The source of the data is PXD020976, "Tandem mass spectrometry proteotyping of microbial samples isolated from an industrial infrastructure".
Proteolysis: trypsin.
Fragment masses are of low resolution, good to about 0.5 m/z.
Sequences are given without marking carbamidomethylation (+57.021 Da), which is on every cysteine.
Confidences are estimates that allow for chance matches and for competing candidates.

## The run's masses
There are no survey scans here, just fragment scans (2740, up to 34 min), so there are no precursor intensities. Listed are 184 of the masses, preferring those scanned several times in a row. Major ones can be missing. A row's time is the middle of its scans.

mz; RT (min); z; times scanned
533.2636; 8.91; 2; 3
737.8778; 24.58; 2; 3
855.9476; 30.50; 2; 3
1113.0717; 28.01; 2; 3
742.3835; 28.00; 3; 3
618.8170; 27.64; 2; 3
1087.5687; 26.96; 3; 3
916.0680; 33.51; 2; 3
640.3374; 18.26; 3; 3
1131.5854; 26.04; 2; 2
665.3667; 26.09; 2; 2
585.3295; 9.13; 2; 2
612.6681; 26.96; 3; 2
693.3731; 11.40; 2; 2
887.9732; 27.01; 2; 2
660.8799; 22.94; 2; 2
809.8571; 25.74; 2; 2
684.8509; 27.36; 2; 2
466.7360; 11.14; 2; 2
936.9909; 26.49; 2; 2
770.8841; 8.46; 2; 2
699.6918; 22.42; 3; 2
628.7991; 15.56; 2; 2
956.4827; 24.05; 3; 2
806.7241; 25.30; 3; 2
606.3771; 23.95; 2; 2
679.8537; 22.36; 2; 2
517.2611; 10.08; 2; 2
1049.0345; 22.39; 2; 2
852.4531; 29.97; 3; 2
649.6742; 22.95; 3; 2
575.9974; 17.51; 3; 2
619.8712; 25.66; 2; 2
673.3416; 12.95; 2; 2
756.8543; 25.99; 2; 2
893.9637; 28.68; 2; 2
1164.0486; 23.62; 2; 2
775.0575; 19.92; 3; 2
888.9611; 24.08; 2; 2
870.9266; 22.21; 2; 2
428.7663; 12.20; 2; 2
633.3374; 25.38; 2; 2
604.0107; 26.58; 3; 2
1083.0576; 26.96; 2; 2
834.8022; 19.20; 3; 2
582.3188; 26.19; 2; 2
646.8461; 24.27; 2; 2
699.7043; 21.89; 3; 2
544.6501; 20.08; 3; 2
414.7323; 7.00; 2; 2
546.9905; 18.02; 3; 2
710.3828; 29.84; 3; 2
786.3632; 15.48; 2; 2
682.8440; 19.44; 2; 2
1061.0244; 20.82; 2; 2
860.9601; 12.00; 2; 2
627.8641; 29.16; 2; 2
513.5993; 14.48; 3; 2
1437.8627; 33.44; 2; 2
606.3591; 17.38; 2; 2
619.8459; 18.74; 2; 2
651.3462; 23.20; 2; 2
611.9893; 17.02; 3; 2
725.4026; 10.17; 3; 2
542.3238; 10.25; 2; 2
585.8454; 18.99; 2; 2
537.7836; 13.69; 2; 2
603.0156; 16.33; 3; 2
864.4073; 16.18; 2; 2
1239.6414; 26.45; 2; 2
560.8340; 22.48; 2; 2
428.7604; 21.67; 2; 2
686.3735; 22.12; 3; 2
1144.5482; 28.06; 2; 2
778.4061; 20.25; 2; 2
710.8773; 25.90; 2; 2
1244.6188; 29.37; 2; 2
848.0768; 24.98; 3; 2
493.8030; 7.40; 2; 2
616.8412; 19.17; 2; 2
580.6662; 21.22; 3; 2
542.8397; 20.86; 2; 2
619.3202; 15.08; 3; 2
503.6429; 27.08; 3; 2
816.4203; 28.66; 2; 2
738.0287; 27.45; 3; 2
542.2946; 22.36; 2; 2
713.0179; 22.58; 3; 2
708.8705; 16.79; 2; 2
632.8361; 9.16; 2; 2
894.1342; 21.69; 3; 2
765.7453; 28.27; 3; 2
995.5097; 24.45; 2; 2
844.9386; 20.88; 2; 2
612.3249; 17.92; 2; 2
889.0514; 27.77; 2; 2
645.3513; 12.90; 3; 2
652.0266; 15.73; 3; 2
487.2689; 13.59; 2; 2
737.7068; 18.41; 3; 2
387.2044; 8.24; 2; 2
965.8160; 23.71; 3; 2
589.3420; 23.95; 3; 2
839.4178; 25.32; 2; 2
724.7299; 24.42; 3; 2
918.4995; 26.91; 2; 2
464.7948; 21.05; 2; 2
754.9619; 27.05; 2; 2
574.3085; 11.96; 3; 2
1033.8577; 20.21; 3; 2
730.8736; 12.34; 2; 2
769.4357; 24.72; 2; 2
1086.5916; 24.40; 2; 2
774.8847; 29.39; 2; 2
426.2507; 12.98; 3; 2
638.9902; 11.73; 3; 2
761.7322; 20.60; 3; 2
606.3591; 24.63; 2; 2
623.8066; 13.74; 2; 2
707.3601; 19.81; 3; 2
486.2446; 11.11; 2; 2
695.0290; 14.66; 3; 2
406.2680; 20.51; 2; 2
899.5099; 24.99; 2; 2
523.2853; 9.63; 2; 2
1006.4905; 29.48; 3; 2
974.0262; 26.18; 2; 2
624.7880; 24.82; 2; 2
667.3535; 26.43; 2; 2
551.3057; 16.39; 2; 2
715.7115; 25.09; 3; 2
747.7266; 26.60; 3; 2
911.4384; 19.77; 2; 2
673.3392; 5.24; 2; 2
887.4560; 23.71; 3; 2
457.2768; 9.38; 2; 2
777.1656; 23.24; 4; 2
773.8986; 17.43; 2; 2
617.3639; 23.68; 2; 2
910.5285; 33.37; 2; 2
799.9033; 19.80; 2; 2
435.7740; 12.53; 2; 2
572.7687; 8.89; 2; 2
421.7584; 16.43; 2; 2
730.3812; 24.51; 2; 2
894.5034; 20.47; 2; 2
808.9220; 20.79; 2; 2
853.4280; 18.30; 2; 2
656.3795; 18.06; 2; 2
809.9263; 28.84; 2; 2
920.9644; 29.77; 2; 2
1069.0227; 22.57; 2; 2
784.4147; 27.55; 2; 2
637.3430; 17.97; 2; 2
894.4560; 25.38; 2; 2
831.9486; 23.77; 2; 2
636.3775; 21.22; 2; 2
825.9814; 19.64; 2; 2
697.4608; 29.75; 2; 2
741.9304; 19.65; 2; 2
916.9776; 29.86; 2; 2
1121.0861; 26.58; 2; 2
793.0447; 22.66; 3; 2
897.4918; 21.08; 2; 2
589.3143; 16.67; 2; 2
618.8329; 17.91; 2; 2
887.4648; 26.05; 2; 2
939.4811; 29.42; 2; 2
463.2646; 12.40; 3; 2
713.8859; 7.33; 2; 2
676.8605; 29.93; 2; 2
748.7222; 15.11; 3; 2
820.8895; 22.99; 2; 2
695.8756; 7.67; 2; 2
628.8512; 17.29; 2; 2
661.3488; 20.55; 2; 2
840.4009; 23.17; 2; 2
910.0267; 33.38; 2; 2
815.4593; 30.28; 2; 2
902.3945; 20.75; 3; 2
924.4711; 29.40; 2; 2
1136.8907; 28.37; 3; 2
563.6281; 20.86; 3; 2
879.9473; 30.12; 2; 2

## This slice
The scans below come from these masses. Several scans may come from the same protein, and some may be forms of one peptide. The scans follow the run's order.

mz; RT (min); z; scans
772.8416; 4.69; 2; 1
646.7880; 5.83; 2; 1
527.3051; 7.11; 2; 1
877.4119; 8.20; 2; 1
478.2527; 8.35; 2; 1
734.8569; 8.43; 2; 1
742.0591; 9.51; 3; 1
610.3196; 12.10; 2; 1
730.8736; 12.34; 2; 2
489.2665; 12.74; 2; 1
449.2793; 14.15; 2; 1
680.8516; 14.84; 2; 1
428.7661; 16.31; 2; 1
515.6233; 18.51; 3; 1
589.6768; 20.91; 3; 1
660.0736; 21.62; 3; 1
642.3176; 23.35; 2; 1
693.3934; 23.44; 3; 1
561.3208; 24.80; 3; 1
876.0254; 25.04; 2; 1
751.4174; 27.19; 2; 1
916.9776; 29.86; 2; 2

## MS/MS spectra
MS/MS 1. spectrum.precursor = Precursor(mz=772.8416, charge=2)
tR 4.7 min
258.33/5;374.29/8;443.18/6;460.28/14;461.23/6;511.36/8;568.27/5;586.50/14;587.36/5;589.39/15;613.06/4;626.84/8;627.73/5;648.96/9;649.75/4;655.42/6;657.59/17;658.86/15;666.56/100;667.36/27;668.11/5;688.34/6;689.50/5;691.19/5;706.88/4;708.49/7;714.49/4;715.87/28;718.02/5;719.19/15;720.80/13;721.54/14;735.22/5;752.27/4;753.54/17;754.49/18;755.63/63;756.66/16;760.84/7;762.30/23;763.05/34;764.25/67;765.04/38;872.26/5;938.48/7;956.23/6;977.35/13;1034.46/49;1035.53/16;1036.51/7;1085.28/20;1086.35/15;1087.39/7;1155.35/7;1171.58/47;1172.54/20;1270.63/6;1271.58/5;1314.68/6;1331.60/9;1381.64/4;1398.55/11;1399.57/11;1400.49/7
Peaks accounted for: b3+ = 374.29, y4-NH3+ = 443.18, y4+ = 460.28, y4+ isotope = 461.23, b4+ = 511.36, b5+ = 568.27, y11++ = 586.50, y5+ = 589.39, b6+ = 655.42, y12++ = 666.56, y6+ = 688.34, y13-H2O++ = 706.88, y13++ = 715.87, b7-H2O+ = 752.27, precursor-H2O++ = 764.25, b9-H2O+ = 938.48, y9+ = 977.35, y10+ = 1034.46, y10+ isotope = 1035.53, y11+ = 1171.58, y11+ isotope = 1172.54, b12+ = 1270.63, b12+ isotope = 1271.58, y12+ = 1331.60, b13-NH3+ = 1381.64, b13+ = 1398.55, b13+ isotope = 1399.57
Peptide call: NVCHGSDSVENAQK 99%
Source protein: Nucleoside diphosphate kinase (LEL_00078, A0A168JJP2, Akanthomyces lecanii)

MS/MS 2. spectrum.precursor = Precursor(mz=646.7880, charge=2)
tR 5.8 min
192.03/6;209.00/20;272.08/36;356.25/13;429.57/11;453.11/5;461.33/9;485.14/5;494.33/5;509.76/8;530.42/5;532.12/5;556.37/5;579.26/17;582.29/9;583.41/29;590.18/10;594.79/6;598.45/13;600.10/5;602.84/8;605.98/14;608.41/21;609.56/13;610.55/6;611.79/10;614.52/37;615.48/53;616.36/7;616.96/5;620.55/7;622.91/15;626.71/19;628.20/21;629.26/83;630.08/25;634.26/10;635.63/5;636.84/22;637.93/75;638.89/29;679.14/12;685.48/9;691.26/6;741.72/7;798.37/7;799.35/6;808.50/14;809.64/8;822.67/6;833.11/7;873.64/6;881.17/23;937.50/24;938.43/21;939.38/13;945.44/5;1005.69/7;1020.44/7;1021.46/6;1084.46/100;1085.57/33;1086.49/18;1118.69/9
Peaks accounted for: b2+ = 209.00, b3+ = 356.25, y4+ = 461.33, b4+ = 485.14, y5+ = 608.41, b5+ = 614.52, precursor-H2O++ = 637.93, b6+ = 685.48, y7+ = 808.50, y7+ isotope = 809.64, y8+ = 937.50, y9+ = 1084.46, y9+ isotope = 1085.57, b10+ = 1118.69
Peptide call: AHFEEAM[+15.9949]SQAR 99%
Source protein: Cell division control protein Cdc48 (LEL_03115, A0A168IT16, Akanthomyces lecanii)

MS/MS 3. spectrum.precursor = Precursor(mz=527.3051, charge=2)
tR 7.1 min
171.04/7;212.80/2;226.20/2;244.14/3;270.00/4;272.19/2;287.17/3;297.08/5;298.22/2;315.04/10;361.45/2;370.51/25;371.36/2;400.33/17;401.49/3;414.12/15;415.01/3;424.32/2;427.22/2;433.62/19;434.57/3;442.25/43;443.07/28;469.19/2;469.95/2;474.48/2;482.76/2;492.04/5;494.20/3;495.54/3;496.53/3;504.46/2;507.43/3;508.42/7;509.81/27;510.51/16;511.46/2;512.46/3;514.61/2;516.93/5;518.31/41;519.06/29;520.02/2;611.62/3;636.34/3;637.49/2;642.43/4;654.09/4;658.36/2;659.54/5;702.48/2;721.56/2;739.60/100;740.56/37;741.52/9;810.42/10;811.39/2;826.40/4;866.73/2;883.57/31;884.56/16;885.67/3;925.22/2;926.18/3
Peaks accounted for: b2+ = 171.04, y2-H2O+ = 226.20, y2+ = 244.14, a4+ = 287.17, b4-H2O+ = 297.08, b4+ = 315.04, y6++ = 370.51, y3+ = 400.33, y3+ isotope = 401.49, y7++ = 414.12, y8++ = 442.25, b6-H2O+ = 507.43, precursor-H2O++ = 518.31, b7-H2O+ = 636.34, y5+ = 642.43, y6-H2O+ = 721.56, y6+ = 739.60, y6+ isotope = 740.56, b8+ = 810.42, b8+ isotope = 811.39, y7+ = 826.40, y8+ = 883.57, y8+ isotope = 884.56
Peptide call: AVGSPIERPK 95%
Source protein: Citrate synthase (LEL_05851, A0A168G8G3, Akanthomyces lecanii)

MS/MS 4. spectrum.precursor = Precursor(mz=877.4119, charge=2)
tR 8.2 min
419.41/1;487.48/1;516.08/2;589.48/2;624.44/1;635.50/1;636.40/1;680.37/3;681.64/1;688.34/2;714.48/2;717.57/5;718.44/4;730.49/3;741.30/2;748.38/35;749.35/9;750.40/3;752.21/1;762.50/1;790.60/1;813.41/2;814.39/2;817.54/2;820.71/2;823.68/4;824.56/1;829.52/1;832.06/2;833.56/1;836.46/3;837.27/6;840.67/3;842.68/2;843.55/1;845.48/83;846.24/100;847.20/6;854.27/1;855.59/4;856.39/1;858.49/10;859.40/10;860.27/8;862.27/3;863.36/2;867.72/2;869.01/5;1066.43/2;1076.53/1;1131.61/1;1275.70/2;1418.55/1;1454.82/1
Peaks accounted for: none made
Peptide call: unassigned

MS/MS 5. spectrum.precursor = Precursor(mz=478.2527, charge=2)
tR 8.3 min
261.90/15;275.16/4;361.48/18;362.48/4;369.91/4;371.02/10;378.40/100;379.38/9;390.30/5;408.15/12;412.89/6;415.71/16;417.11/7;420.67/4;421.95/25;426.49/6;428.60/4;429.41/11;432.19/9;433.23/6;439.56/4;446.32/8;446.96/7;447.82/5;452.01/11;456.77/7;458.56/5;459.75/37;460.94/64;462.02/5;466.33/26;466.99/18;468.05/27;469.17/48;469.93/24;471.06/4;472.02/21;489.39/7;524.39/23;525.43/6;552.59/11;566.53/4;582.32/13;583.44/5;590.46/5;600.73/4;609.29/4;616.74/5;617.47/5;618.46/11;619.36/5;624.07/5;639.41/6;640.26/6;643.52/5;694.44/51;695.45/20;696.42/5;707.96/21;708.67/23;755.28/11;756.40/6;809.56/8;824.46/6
Peaks accounted for: none made
Peptide call: none found

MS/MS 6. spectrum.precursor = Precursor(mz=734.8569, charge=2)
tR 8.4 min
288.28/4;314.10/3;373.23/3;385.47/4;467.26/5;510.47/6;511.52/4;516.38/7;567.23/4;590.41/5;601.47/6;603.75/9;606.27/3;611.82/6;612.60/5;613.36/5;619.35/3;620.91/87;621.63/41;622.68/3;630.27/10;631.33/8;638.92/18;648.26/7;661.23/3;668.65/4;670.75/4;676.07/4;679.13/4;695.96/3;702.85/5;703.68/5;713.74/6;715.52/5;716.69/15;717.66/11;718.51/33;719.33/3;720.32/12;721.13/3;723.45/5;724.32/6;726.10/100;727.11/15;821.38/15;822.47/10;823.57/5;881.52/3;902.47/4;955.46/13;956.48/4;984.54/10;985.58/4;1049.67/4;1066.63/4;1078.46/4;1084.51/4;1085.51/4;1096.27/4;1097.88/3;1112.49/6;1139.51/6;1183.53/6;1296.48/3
Peaks accounted for: y3+ = 373.23, b4-H2O+ = 467.26, y10++ = 606.27, b5-H2O+ = 630.27, b5+ = 648.26, y6+ = 724.32, precursor-H2O++ = 726.10, y7+ = 821.38, y7+ isotope = 822.47, y8+ = 984.54, y8+ isotope = 985.58, b9-H2O+ = 1078.46, y9+ = 1112.49
Peptide call: EQVQYPVDHPEK 99%
Source protein: Cell division control protein Cdc48 (LEL_03115, A0A168IT16, Akanthomyces lecanii)

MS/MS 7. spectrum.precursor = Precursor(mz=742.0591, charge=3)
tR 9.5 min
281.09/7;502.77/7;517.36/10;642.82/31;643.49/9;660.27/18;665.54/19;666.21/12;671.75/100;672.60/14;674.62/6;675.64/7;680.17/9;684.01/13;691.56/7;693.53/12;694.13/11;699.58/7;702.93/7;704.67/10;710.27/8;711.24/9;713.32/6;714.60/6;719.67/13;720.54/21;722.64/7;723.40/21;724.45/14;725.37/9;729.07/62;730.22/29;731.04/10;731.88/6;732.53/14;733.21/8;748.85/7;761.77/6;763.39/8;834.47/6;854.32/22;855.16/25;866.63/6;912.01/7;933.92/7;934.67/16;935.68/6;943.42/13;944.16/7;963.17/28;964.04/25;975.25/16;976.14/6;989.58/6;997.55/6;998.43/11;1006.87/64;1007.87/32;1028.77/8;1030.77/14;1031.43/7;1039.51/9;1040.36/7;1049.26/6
Peaks accounted for: y4+ = 517.36, y16+++ = 642.82, y17+++ = 671.75, b12++ = 680.17, b18+++ = 693.53, y18+++ = 704.67, b7-H2O+ = 723.40, b15++ = 854.32, y7+ = 866.63, y16++ = 963.17, b17++ = 975.25, y17++ = 1006.87, b18-H2O++ = 1030.77, b18++ = 1039.51
Peptide call: LVSPSKEHLETHYADLKEK 55% / anything else 45%
Source protein: Nucleoside diphosphate kinase (LEL_00078, A0A168JJP2, Akanthomyces lecanii), if the peptide is right

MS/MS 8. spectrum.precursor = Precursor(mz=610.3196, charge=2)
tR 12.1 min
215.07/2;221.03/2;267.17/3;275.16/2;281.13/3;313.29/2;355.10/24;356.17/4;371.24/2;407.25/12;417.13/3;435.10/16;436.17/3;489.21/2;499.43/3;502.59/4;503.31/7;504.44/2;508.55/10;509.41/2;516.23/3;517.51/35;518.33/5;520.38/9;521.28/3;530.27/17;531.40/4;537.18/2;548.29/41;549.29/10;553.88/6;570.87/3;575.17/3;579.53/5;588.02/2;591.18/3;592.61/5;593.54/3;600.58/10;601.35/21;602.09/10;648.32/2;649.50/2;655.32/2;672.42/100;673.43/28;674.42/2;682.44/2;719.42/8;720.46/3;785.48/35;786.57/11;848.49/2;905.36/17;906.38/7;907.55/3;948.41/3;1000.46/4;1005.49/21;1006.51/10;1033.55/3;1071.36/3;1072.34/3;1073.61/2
Peaks accounted for: b2+ = 215.07, y3+ = 275.16, a4+ = 407.25, b4-H2O+ = 417.13, b4+ = 435.10, b4+ isotope = 436.17, y10++ = 503.31, a5+ = 520.38, b5-H2O+ = 530.27, b5-H2O+ isotope = 531.40, b5+ = 548.29, b5+ isotope = 549.29, y11++ = 553.88, y6+ = 575.17, precursor-H2O++ = 601.35, y7+ = 672.42, y7+ isotope = 673.43, y8+ = 785.48, y8+ isotope = 786.57, y9+ = 948.41, y10+ = 1005.49, y10+ isotope = 1006.51, b11+ = 1073.61
Peptide call: LTGYLPANDGAK 99%
Source protein: Malate dehydrogenase (LEL_09124, A0A162MWY1, Akanthomyces lecanii)

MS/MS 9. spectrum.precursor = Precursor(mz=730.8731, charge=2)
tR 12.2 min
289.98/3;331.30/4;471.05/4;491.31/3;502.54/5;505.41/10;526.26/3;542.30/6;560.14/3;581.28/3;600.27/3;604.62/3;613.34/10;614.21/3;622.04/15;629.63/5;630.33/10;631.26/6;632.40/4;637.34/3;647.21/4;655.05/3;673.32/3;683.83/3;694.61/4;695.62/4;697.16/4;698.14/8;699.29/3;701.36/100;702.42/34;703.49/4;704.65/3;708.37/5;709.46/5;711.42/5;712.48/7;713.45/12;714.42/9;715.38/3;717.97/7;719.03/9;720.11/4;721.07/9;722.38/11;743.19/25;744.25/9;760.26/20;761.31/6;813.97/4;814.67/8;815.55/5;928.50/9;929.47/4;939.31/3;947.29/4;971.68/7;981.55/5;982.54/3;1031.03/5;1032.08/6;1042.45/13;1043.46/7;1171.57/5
Peaks accounted for: none made
Peptide call: unassigned

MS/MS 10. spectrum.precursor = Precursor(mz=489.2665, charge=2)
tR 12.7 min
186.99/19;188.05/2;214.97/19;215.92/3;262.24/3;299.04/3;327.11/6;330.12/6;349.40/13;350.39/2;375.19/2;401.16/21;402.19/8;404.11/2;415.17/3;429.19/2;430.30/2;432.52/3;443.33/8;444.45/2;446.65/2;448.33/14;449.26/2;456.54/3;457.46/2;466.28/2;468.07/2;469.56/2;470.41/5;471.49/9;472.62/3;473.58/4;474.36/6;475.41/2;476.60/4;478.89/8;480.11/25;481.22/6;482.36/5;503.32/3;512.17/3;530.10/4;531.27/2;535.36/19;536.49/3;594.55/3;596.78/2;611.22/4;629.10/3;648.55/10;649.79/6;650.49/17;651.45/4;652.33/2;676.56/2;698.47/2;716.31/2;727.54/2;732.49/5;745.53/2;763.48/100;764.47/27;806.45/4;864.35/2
Peaks accounted for: a2+ = 186.99, b2+ = 214.97, y2+ = 262.24, b3+ = 330.12, y3+ = 349.40, y3+ isotope = 350.39, b4+ = 443.33, b4+ isotope = 444.45, y4+ = 448.33, y4+ isotope = 449.26, precursor-H2O++ = 480.11, y5+ = 535.36, y5+ isotope = 536.49, y6+ = 648.55, b7-H2O+ = 698.47, b7+ = 716.31, y7-H2O+ = 745.53, y7+ = 763.48, y7+ isotope = 764.47
Peptide call: TIDLSVSSR 99%
Source protein: ATP synthase subunit 5, mitochondrial (LEL_06302, A0A162KLA7, Akanthomyces lecanii)

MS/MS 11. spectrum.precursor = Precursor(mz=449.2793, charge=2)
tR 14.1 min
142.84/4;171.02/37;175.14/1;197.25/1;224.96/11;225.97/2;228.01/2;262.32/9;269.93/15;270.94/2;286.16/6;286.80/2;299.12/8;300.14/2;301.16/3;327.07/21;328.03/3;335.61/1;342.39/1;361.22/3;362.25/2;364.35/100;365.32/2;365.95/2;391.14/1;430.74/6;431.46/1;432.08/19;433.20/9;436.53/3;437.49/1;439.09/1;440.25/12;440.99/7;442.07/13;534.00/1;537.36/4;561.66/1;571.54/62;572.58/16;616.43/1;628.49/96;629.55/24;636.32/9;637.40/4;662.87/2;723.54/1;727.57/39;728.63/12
Peaks accounted for: b2+ = 171.02, y2+ = 262.32, b3+ = 269.93, y5++ = 286.16, b4+ = 327.07, y3+ = 361.22, y7++ = 364.35, precursor-H2O++ = 440.25, b6+ = 537.36, y5+ = 571.54, y5+ isotope = 572.58, y6+ = 628.49, y6+ isotope = 629.55, b7+ = 636.32, b7+ isotope = 637.40, y7+ = 727.57, y7+ isotope = 728.63
Peptide call: GLVGPIVSR 99%
Source protein: Nucleoside diphosphate kinase (LEL_00078, A0A168JJP2, Akanthomyces lecanii)

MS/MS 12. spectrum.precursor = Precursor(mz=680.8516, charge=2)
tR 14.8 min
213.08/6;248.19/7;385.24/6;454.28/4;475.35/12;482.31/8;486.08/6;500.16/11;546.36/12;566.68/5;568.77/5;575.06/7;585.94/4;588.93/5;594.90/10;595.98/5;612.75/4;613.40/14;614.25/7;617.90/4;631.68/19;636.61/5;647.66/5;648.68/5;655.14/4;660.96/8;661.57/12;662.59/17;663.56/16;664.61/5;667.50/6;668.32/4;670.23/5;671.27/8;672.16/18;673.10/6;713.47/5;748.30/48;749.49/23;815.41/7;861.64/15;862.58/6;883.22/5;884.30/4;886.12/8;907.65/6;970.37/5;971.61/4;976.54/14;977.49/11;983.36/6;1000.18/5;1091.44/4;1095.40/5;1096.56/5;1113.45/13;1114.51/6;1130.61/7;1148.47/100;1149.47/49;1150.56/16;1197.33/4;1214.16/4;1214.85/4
Peaks accounted for: b2+ = 213.08, y2+ = 248.19, b4+ = 385.24, y4+ = 475.35, b5-H2O+ = 482.31, b5+ = 500.16, y5+ = 546.36, b6+ = 613.40, b6+ isotope = 614.25, y12++ = 631.68, y6+ = 661.57, precursor-H2O++ = 672.16, y7+ = 748.30, y7+ isotope = 749.49, b8+ = 815.41, y8+ = 861.64, y8+ isotope = 862.58, y9+ = 976.54, y9+ isotope = 977.49, b10-NH3+ = 983.36, y10+ = 1091.44, b11-NH3+ = 1096.56, b11+ = 1113.45, b11+ isotope = 1114.51, y11-H2O+ = 1130.61, y11+ = 1148.47, y11+ isotope = 1149.47
Peptide call: VIGDDLSDANITK 99%
Source protein: Citrate synthase (LEL_05851, A0A168G8G3, Akanthomyces lecanii)

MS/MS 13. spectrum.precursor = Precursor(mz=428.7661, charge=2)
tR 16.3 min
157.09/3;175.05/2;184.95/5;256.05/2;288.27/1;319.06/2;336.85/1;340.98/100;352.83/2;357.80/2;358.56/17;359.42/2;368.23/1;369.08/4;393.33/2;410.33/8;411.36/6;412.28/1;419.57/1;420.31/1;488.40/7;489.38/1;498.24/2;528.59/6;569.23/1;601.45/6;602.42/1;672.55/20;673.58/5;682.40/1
Peaks accounted for: y1+ = 175.05, b2+ = 184.95, b3+ = 256.05, y3-H2O+ = 340.98, b4+ = 369.08, y4+ = 488.40, y4+ isotope = 489.38, y5+ = 601.45, y5+ isotope = 602.42, y6+ = 672.55, y6+ isotope = 673.58
Peptide call: ALALEAIR 98%
Source protein: ornithine aminotransferase (rocD2, A0ABN9I770, Ralstonia pickettii)

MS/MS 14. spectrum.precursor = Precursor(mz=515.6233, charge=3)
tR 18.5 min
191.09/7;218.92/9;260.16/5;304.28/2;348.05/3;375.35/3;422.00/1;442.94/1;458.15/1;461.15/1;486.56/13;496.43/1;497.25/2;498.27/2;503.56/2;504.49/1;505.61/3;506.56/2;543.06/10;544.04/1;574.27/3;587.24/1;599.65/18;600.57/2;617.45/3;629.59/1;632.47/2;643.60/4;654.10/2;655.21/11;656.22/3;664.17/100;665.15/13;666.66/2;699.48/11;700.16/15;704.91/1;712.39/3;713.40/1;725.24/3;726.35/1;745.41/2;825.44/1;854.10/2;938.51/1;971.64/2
Peaks accounted for: a2+ = 191.09, y2+ = 260.16, b3+ = 348.05, y8++ = 486.56, y9++ = 543.06, b5+ = 574.27, y10++ = 599.65, y5+ = 617.45, y11-H2O++ or y11-NH3++ = 655.21, y11++ = 664.17, y12++ = 699.48, b12++ = 700.16, y6+ = 745.41
Peptide call: FAELLPEKIDEIK 99%
Source protein: Citrate synthase (LEL_05851, A0A168G8G3, Akanthomyces lecanii)

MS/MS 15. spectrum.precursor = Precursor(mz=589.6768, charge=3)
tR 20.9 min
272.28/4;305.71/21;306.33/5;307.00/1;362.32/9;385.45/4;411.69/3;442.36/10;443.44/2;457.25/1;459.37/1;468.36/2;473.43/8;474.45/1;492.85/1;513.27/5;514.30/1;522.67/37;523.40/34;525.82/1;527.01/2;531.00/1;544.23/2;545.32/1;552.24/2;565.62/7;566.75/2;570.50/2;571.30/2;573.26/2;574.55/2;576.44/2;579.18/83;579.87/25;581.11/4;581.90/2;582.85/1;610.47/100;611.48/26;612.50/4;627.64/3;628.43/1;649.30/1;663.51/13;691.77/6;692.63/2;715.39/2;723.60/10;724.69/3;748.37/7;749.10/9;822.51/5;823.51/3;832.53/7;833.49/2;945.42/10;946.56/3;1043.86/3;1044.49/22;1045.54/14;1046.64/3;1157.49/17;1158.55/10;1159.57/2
Peaks accounted for: y6++ = 305.71, y7++ = 362.32, y8++ = 411.69, y4+ = 442.36, y4+ isotope = 443.44, b9++ = 473.43, y5+ = 513.27, y5+ isotope = 514.30, b10++ = 522.67, b11-H2O++ = 570.50, b11++ = 579.18, y6+ = 610.47, y6+ isotope = 611.48, b13++ = 663.51, b14++ = 691.77, y7+ = 723.60, y7+ isotope = 724.69, b15++ = 748.37, y8+ = 822.51, y8+ isotope = 823.51, b8+ = 832.53, b8+ isotope = 833.49, b9+ = 945.42, b9+ isotope = 946.56, b10+ = 1044.49, b10+ isotope = 1045.54, b11+ = 1157.49, b11+ isotope = 1158.55
Peptide call: AAFKDADIIVIPAGIPR 99%
Source protein: Malate dehydrogenase (LEL_09124, A0A162MWY1, Akanthomyces lecanii)

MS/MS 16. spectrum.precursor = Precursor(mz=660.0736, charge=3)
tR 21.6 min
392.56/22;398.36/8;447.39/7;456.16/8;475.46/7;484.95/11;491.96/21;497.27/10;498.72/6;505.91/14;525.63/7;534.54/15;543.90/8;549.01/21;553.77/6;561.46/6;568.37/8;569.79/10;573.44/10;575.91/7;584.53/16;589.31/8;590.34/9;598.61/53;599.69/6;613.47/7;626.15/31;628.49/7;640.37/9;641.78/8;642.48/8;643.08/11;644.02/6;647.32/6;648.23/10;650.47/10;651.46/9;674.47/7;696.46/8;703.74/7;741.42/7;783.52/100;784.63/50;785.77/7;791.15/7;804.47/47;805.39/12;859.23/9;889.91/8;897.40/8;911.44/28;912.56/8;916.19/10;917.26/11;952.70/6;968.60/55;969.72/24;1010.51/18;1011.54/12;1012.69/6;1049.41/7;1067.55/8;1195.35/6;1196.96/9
Peaks accounted for: b9++ or y7++ = 392.56, b4+ = 398.36, y9++ = 484.95, b5+ = 497.27, b12++ = 505.91, b13++ = 534.54, b6+ = 568.37, y11++ = 569.79, y5+ = 573.44, y12++ or b14++ = 598.61, y13++ = 641.78, b8+ = 696.46, b16++ = 703.74, y16++ = 741.42, y7+ or b9+ = 783.52, y17++ = 791.15, b11+ = 897.40, y8+ = 911.44, y8+ isotope = 912.56, y9+ = 968.60, y9+ isotope = 969.72, b12+ = 1010.51, b12+ isotope = 1011.54, b13+ = 1067.55
Peptide call: VKAVVAGASGGIGQPLSLLLK 99%
Source protein: Malate dehydrogenase (LEL_09124, A0A162MWY1, Akanthomyces lecanii)

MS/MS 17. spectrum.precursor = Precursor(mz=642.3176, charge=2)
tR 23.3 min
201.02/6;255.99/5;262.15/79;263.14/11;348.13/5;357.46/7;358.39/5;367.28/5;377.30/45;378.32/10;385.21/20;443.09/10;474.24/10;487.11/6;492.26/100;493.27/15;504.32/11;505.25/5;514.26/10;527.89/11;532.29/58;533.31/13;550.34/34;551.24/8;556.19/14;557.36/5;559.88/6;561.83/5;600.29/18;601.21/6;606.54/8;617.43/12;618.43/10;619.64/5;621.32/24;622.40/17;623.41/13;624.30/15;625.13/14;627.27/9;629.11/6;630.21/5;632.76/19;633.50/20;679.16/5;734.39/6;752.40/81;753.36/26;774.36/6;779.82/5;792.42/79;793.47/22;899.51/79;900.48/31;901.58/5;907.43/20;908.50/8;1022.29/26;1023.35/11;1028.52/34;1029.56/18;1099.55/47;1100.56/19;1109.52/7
Peaks accounted for: y2+ = 262.15, b4-H2O+ = 367.28, y3+ = 377.30, y3+ isotope = 378.32, b4+ = 385.21, y4-H2O+ = 474.24, y4+ = 492.26, y4+ isotope = 493.27, a5+ = 504.32, b5-H2O+ = 514.26, b5+ = 532.29, b5+ isotope = 533.31, y9++ = 550.34, a6+ = 617.43, y5-H2O+ = 621.32, precursor-H2O++ = 633.50, y6-H2O+ = 734.39, y6+ = 752.40, y6+ isotope = 753.36, b7-H2O+ = 774.36, b7+ = 792.42, b7+ isotope = 793.47, y7+ = 899.51, y7+ isotope = 900.48, b8+ = 907.43, b8+ isotope = 908.50, y8+ = 1028.52, y8+ isotope = 1029.56, y9+ = 1099.55, y9+ isotope = 1100.56, b10+ = 1109.52
Peptide call: ALAEFLFDDSR 99%
Source protein: Heat shock protein HSP98 (LEL_06058, A0A168GE59, Akanthomyces lecanii)

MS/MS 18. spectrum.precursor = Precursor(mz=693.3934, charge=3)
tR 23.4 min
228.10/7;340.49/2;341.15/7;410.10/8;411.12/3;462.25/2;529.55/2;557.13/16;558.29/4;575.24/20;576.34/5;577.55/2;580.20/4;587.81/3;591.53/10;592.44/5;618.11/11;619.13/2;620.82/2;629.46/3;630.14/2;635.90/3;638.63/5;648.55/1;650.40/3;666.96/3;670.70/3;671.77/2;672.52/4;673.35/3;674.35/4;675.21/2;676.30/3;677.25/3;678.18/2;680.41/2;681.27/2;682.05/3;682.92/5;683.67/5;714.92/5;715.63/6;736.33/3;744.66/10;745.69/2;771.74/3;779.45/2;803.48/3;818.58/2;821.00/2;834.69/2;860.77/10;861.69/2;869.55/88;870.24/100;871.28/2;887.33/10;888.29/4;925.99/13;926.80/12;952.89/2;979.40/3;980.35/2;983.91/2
Peaks accounted for: b2+ = 228.10, b3+ = 341.15, b12++ = 587.81, y5+ = 591.53, y5+ isotope = 592.44, y18+++ = 618.11, b6+ = 650.40, y14++ = 714.92, b15++ = 744.66, y7+ = 803.48, y16++ = 821.00, y17-H2O++ or y17-NH3++ = 860.77, y17++ = 869.55, y8-NH3+ = 887.33, y8-NH3+ isotope = 888.29, y18++ = 925.99
Peptide call: LNIPVIGGHSGETIVPLFSK 90%
Source protein: Malate dehydrogenase (LEL_09124, A0A162MWY1, Akanthomyces lecanii)

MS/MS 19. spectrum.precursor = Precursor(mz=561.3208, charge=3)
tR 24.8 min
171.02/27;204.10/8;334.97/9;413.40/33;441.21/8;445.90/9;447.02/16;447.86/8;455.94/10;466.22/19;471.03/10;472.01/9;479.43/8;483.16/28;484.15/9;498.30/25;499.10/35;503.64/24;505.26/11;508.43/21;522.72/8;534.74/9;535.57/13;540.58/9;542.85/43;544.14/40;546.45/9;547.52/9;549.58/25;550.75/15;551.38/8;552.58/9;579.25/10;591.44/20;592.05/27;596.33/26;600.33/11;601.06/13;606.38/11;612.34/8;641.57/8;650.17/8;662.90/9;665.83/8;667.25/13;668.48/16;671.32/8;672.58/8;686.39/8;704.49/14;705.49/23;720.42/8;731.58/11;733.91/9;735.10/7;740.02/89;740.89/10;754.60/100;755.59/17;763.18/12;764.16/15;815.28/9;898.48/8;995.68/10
Peaks accounted for: y2+ = 204.10, b5-NH3+ = 466.22, b5+ = 483.16, b5+ isotope = 484.15, b10++ = 499.10, y10++ = 508.43, y11++ = 544.14, b6-NH3+ = 579.25, b6+ = 596.33, y12++ = 600.33, b12++ = 606.38, b7-NH3+ = 650.17, b7+ = 667.25, y7+ = 686.39, b15++ = 740.02, b8+ or y15-H2O++ = 754.60, y8+ = 815.28
Peptide call: GVVNIIASLENTPAVGK 99%
Source protein: Succinate-semialdehyde dehydrogenase (LEL_01142, A0A168KES0, Akanthomyces lecanii)

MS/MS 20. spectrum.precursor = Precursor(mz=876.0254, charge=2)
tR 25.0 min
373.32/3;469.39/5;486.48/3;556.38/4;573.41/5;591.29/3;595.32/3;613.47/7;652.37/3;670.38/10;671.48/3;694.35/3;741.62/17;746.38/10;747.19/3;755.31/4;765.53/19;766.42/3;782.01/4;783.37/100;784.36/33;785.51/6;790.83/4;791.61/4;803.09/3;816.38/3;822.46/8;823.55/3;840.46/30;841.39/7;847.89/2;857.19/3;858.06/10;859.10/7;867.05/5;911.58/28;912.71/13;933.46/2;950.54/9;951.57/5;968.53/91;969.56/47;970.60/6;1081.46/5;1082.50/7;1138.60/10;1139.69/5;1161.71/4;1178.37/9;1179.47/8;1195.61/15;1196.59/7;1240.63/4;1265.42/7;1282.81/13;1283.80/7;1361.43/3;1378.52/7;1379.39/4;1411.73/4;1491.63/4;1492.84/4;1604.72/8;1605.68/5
Relative to scan 16, this peptide measures about 227.16 Da lighter. Recurring here: scan 16's y5+, y8+, y9+ and y16++. Shifted by that mass: that scan's b11+ to 670.38 (b9+ here).
Peaks accounted for: y3+ = 373.32, y4+ = 486.48, y5+ = 573.41, b8-H2O+ = 595.32, b9-H2O+ = 652.37, b9+ = 670.38, b9+ isotope = 671.48, y16++ = 741.62, y7-H2O+ or b10-H2O+ = 765.53, y7+ or b10+ = 783.37, b11-H2O+ = 822.46, b11-H2O+ isotope = 823.55, b11+ or y18++ = 840.46, precursor-H2O++ = 867.05, y8+ = 911.58, y8+ isotope = 912.71, y9-H2O+ or b12-H2O+ = 950.54, y9+ = 968.53, y9+ isotope = 969.56, y11+ = 1138.60, y11+ isotope = 1139.69, b14+ = 1178.37, b14+ isotope = 1179.47, y12+ = 1195.61, y12+ isotope = 1196.59, y13+ = 1282.81, y13+ isotope = 1283.80, b16+ = 1378.52, b16+ isotope = 1379.39, b17+ = 1491.63, b18+ = 1604.72, b18+ isotope = 1605.68
Peptide call: AVVAGASGGIGQPLSLLLK 99%
Source protein: Malate dehydrogenase (LEL_09124, A0A162MWY1, Akanthomyces lecanii)

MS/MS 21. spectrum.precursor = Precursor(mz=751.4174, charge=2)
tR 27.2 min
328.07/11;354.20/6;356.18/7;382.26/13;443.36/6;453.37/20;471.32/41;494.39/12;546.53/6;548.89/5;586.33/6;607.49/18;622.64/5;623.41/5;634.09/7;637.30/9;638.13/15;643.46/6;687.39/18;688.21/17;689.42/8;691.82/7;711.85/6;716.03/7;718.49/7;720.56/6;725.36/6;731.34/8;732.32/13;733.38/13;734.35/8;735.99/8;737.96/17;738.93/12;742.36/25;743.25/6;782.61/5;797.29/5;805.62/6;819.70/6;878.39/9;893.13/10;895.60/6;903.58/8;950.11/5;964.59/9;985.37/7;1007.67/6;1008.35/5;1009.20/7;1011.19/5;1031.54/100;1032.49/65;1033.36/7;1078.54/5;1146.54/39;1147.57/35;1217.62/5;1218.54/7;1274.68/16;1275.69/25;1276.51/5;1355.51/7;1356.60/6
Peaks accounted for: a5+ = 328.07, b5+ = 356.18, a6+ = 443.36, b6-H2O+ = 453.37, b6+ = 471.32, y4+ = 494.39, y5+ = 607.49, y12++ = 638.13, y13++ = 687.39, y14++ = 716.03, y6+ = 720.56, precursor-H2O++ = 742.36, y7+ = 819.70, b10+ = 895.60, y9+ = 1031.54, y9+ isotope = 1032.49, y10+ = 1146.54, y10+ isotope = 1147.57, y11+ = 1217.62, y12+ = 1274.68
Peptide call: AGVGADPDVILSFIK 99%
Source protein: GPI-anchored cell wall beta-1,3-endoglucanase (LEL_03871, A0A168JG12, Akanthomyces lecanii)

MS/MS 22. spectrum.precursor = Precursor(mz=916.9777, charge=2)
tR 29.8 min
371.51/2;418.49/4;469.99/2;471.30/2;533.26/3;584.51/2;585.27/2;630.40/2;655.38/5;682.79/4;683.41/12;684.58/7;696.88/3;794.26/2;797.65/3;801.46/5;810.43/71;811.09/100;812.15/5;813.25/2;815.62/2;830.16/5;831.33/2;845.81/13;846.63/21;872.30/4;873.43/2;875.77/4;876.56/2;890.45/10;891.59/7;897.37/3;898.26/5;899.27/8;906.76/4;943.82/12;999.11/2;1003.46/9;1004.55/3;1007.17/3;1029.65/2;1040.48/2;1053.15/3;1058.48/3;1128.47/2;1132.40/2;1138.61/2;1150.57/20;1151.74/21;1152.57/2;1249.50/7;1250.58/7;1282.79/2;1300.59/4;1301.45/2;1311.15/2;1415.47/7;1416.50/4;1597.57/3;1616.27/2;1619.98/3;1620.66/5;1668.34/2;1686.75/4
Peaks accounted for: y5+ = 533.26, a7+ = 655.38, b7+ = 683.41, b7+ isotope = 684.58, y14++ = 810.43, y15++ = 845.81, y8+ = 890.45, y8+ isotope = 891.59, y9+ = 1003.46, y9+ isotope = 1004.55, b10-H2O+ = 1040.48, b10+ = 1058.48, y10-H2O+ = 1132.40, y10+ = 1150.57, y11+ = 1249.50, y11+ isotope = 1250.58, b12-H2O+ = 1282.79, b12+ = 1300.59, b12+ isotope = 1301.45, b13+ = 1415.47, b13+ isotope = 1416.50, y14+ = 1619.98, b16+ = 1686.75
Peptide call: AAAPCIVFLDELDSIAK 99%
Source protein: Cell division control protein Cdc48 (LEL_03115, A0A168IT16, Akanthomyces lecanii)

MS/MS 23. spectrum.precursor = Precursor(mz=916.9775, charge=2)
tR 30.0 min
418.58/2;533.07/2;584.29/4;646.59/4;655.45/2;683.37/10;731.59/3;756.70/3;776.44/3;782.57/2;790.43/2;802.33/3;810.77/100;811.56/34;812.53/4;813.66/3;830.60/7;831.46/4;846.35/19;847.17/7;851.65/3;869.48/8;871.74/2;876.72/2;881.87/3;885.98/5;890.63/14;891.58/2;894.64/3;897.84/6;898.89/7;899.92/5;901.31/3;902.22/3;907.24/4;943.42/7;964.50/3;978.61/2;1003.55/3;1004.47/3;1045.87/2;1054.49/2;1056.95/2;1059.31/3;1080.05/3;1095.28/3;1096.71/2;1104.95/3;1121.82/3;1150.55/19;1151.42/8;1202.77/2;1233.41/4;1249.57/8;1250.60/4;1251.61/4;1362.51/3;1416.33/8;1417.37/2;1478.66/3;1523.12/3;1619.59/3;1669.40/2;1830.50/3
Same precursor as scan 22 and at about the same time. Recurring here: that scan's b7+, y8+, y9+, y10+, y11+ and y14++.
Peaks accounted for: b6+ = 584.29, a7+ = 655.45, b7+ = 683.37, y14++ = 810.77, b8+ = 830.60, b8+ isotope = 831.46, y15++ = 846.35, y8+ = 890.63, y8+ isotope = 891.58, b9+ = 943.42, y9+ = 1003.55, y10+ = 1150.55, y10+ isotope = 1151.42, y11+ = 1249.57, y11+ isotope = 1250.60
Peptide call: AAAPCIVFLDELDSIAK 99%
Source protein: Cell division control protein Cdc48 (LEL_03115, A0A168IT16, Akanthomyces lecanii)

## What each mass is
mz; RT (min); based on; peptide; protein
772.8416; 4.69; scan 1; NVCHGSDSVENAQK; Nucleoside diphosphate kinase (A0A168JJP2)
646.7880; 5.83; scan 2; AHFEEAM[+15.9949]SQAR; Cell division control protein Cdc48 (A0A168IT16)
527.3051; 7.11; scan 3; AVGSPIERPK; Citrate synthase (A0A168G8G3)
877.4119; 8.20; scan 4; unlabelled; -
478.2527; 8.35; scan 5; unlabelled; -
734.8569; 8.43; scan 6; EQVQYPVDHPEK; Cell division control protein Cdc48 (A0A168IT16)
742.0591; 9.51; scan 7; LVSPSKEHLETHYADLKEK (uncertain); Nucleoside diphosphate kinase (A0A168JJP2), if the peptide is right
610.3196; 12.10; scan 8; LTGYLPANDGAK; Malate dehydrogenase (A0A162MWY1)
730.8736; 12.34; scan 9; unlabelled; -
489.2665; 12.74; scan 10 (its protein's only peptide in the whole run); TIDLSVSSR; ATP synthase subunit 5, mitochondrial (A0A162KLA7) (rests on one peptide)
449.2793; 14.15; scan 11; GLVGPIVSR; Nucleoside diphosphate kinase (A0A168JJP2)
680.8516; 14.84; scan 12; VIGDDLSDANITK; Citrate synthase (A0A168G8G3)
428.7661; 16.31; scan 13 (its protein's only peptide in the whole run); ALALEAIR; rocD2 (rests on one peptide)
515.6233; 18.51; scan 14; FAELLPEKIDEIK; Citrate synthase (A0A168G8G3)
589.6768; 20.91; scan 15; AAFKDADIIVIPAGIPR; Malate dehydrogenase (A0A162MWY1)
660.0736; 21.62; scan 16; VKAVVAGASGGIGQPLSLLLK; Malate dehydrogenase (A0A162MWY1)
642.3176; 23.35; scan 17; ALAEFLFDDSR; Heat shock protein HSP98 (A0A168GE59)
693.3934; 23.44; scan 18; LNIPVIGGHSGETIVPLFSK; Malate dehydrogenase (A0A162MWY1)
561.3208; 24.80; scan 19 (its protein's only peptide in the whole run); GVVNIIASLENTPAVGK; Succinate-semialdehyde dehydrogenase (A0A168KES0) (rests on one peptide)
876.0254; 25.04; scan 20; AVVAGASGGIGQPLSLLLK; Malate dehydrogenase (A0A162MWY1)
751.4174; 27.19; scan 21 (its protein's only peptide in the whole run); AGVGADPDVILSFIK; GPI-anchored cell wall beta-1,3-endoglucanase (A0A168JG12) (rests on one peptide)
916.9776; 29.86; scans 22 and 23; AAAPCIVFLDELDSIAK; Cell division control protein Cdc48 (A0A168IT16)

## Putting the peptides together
- Scans 1 and 11: 2 peptides of Nucleoside diphosphate kinase (LEL_00078, A0A168JJP2, Akanthomyces lecanii). These scans cover residues 18-26 and 114-127 of its 153 residues. Scan 7 may belong here too.
- Scans 2, 6, 22 and 23: 3 peptides of Cell division control protein Cdc48 (LEL_03115, A0A168IT16, Akanthomyces lecanii). These scans cover residues 508-519, 585-601 and 754-764 of its 818 residues.
- Scans 3, 12 and 14: 3 peptides of Citrate synthase (LEL_05851, A0A168G8G3, Akanthomyces lecanii). These scans cover residues 45-57, 326-338 and 449-458 of its 472 residues.
- Scans 8, 15, 16, 18 and 20: 5 peptides of Malate dehydrogenase (LEL_09124, A0A162MWY1, Akanthomyces lecanii). These scans cover residues 2-22, 54-82 and 171-190 of its 330 residues.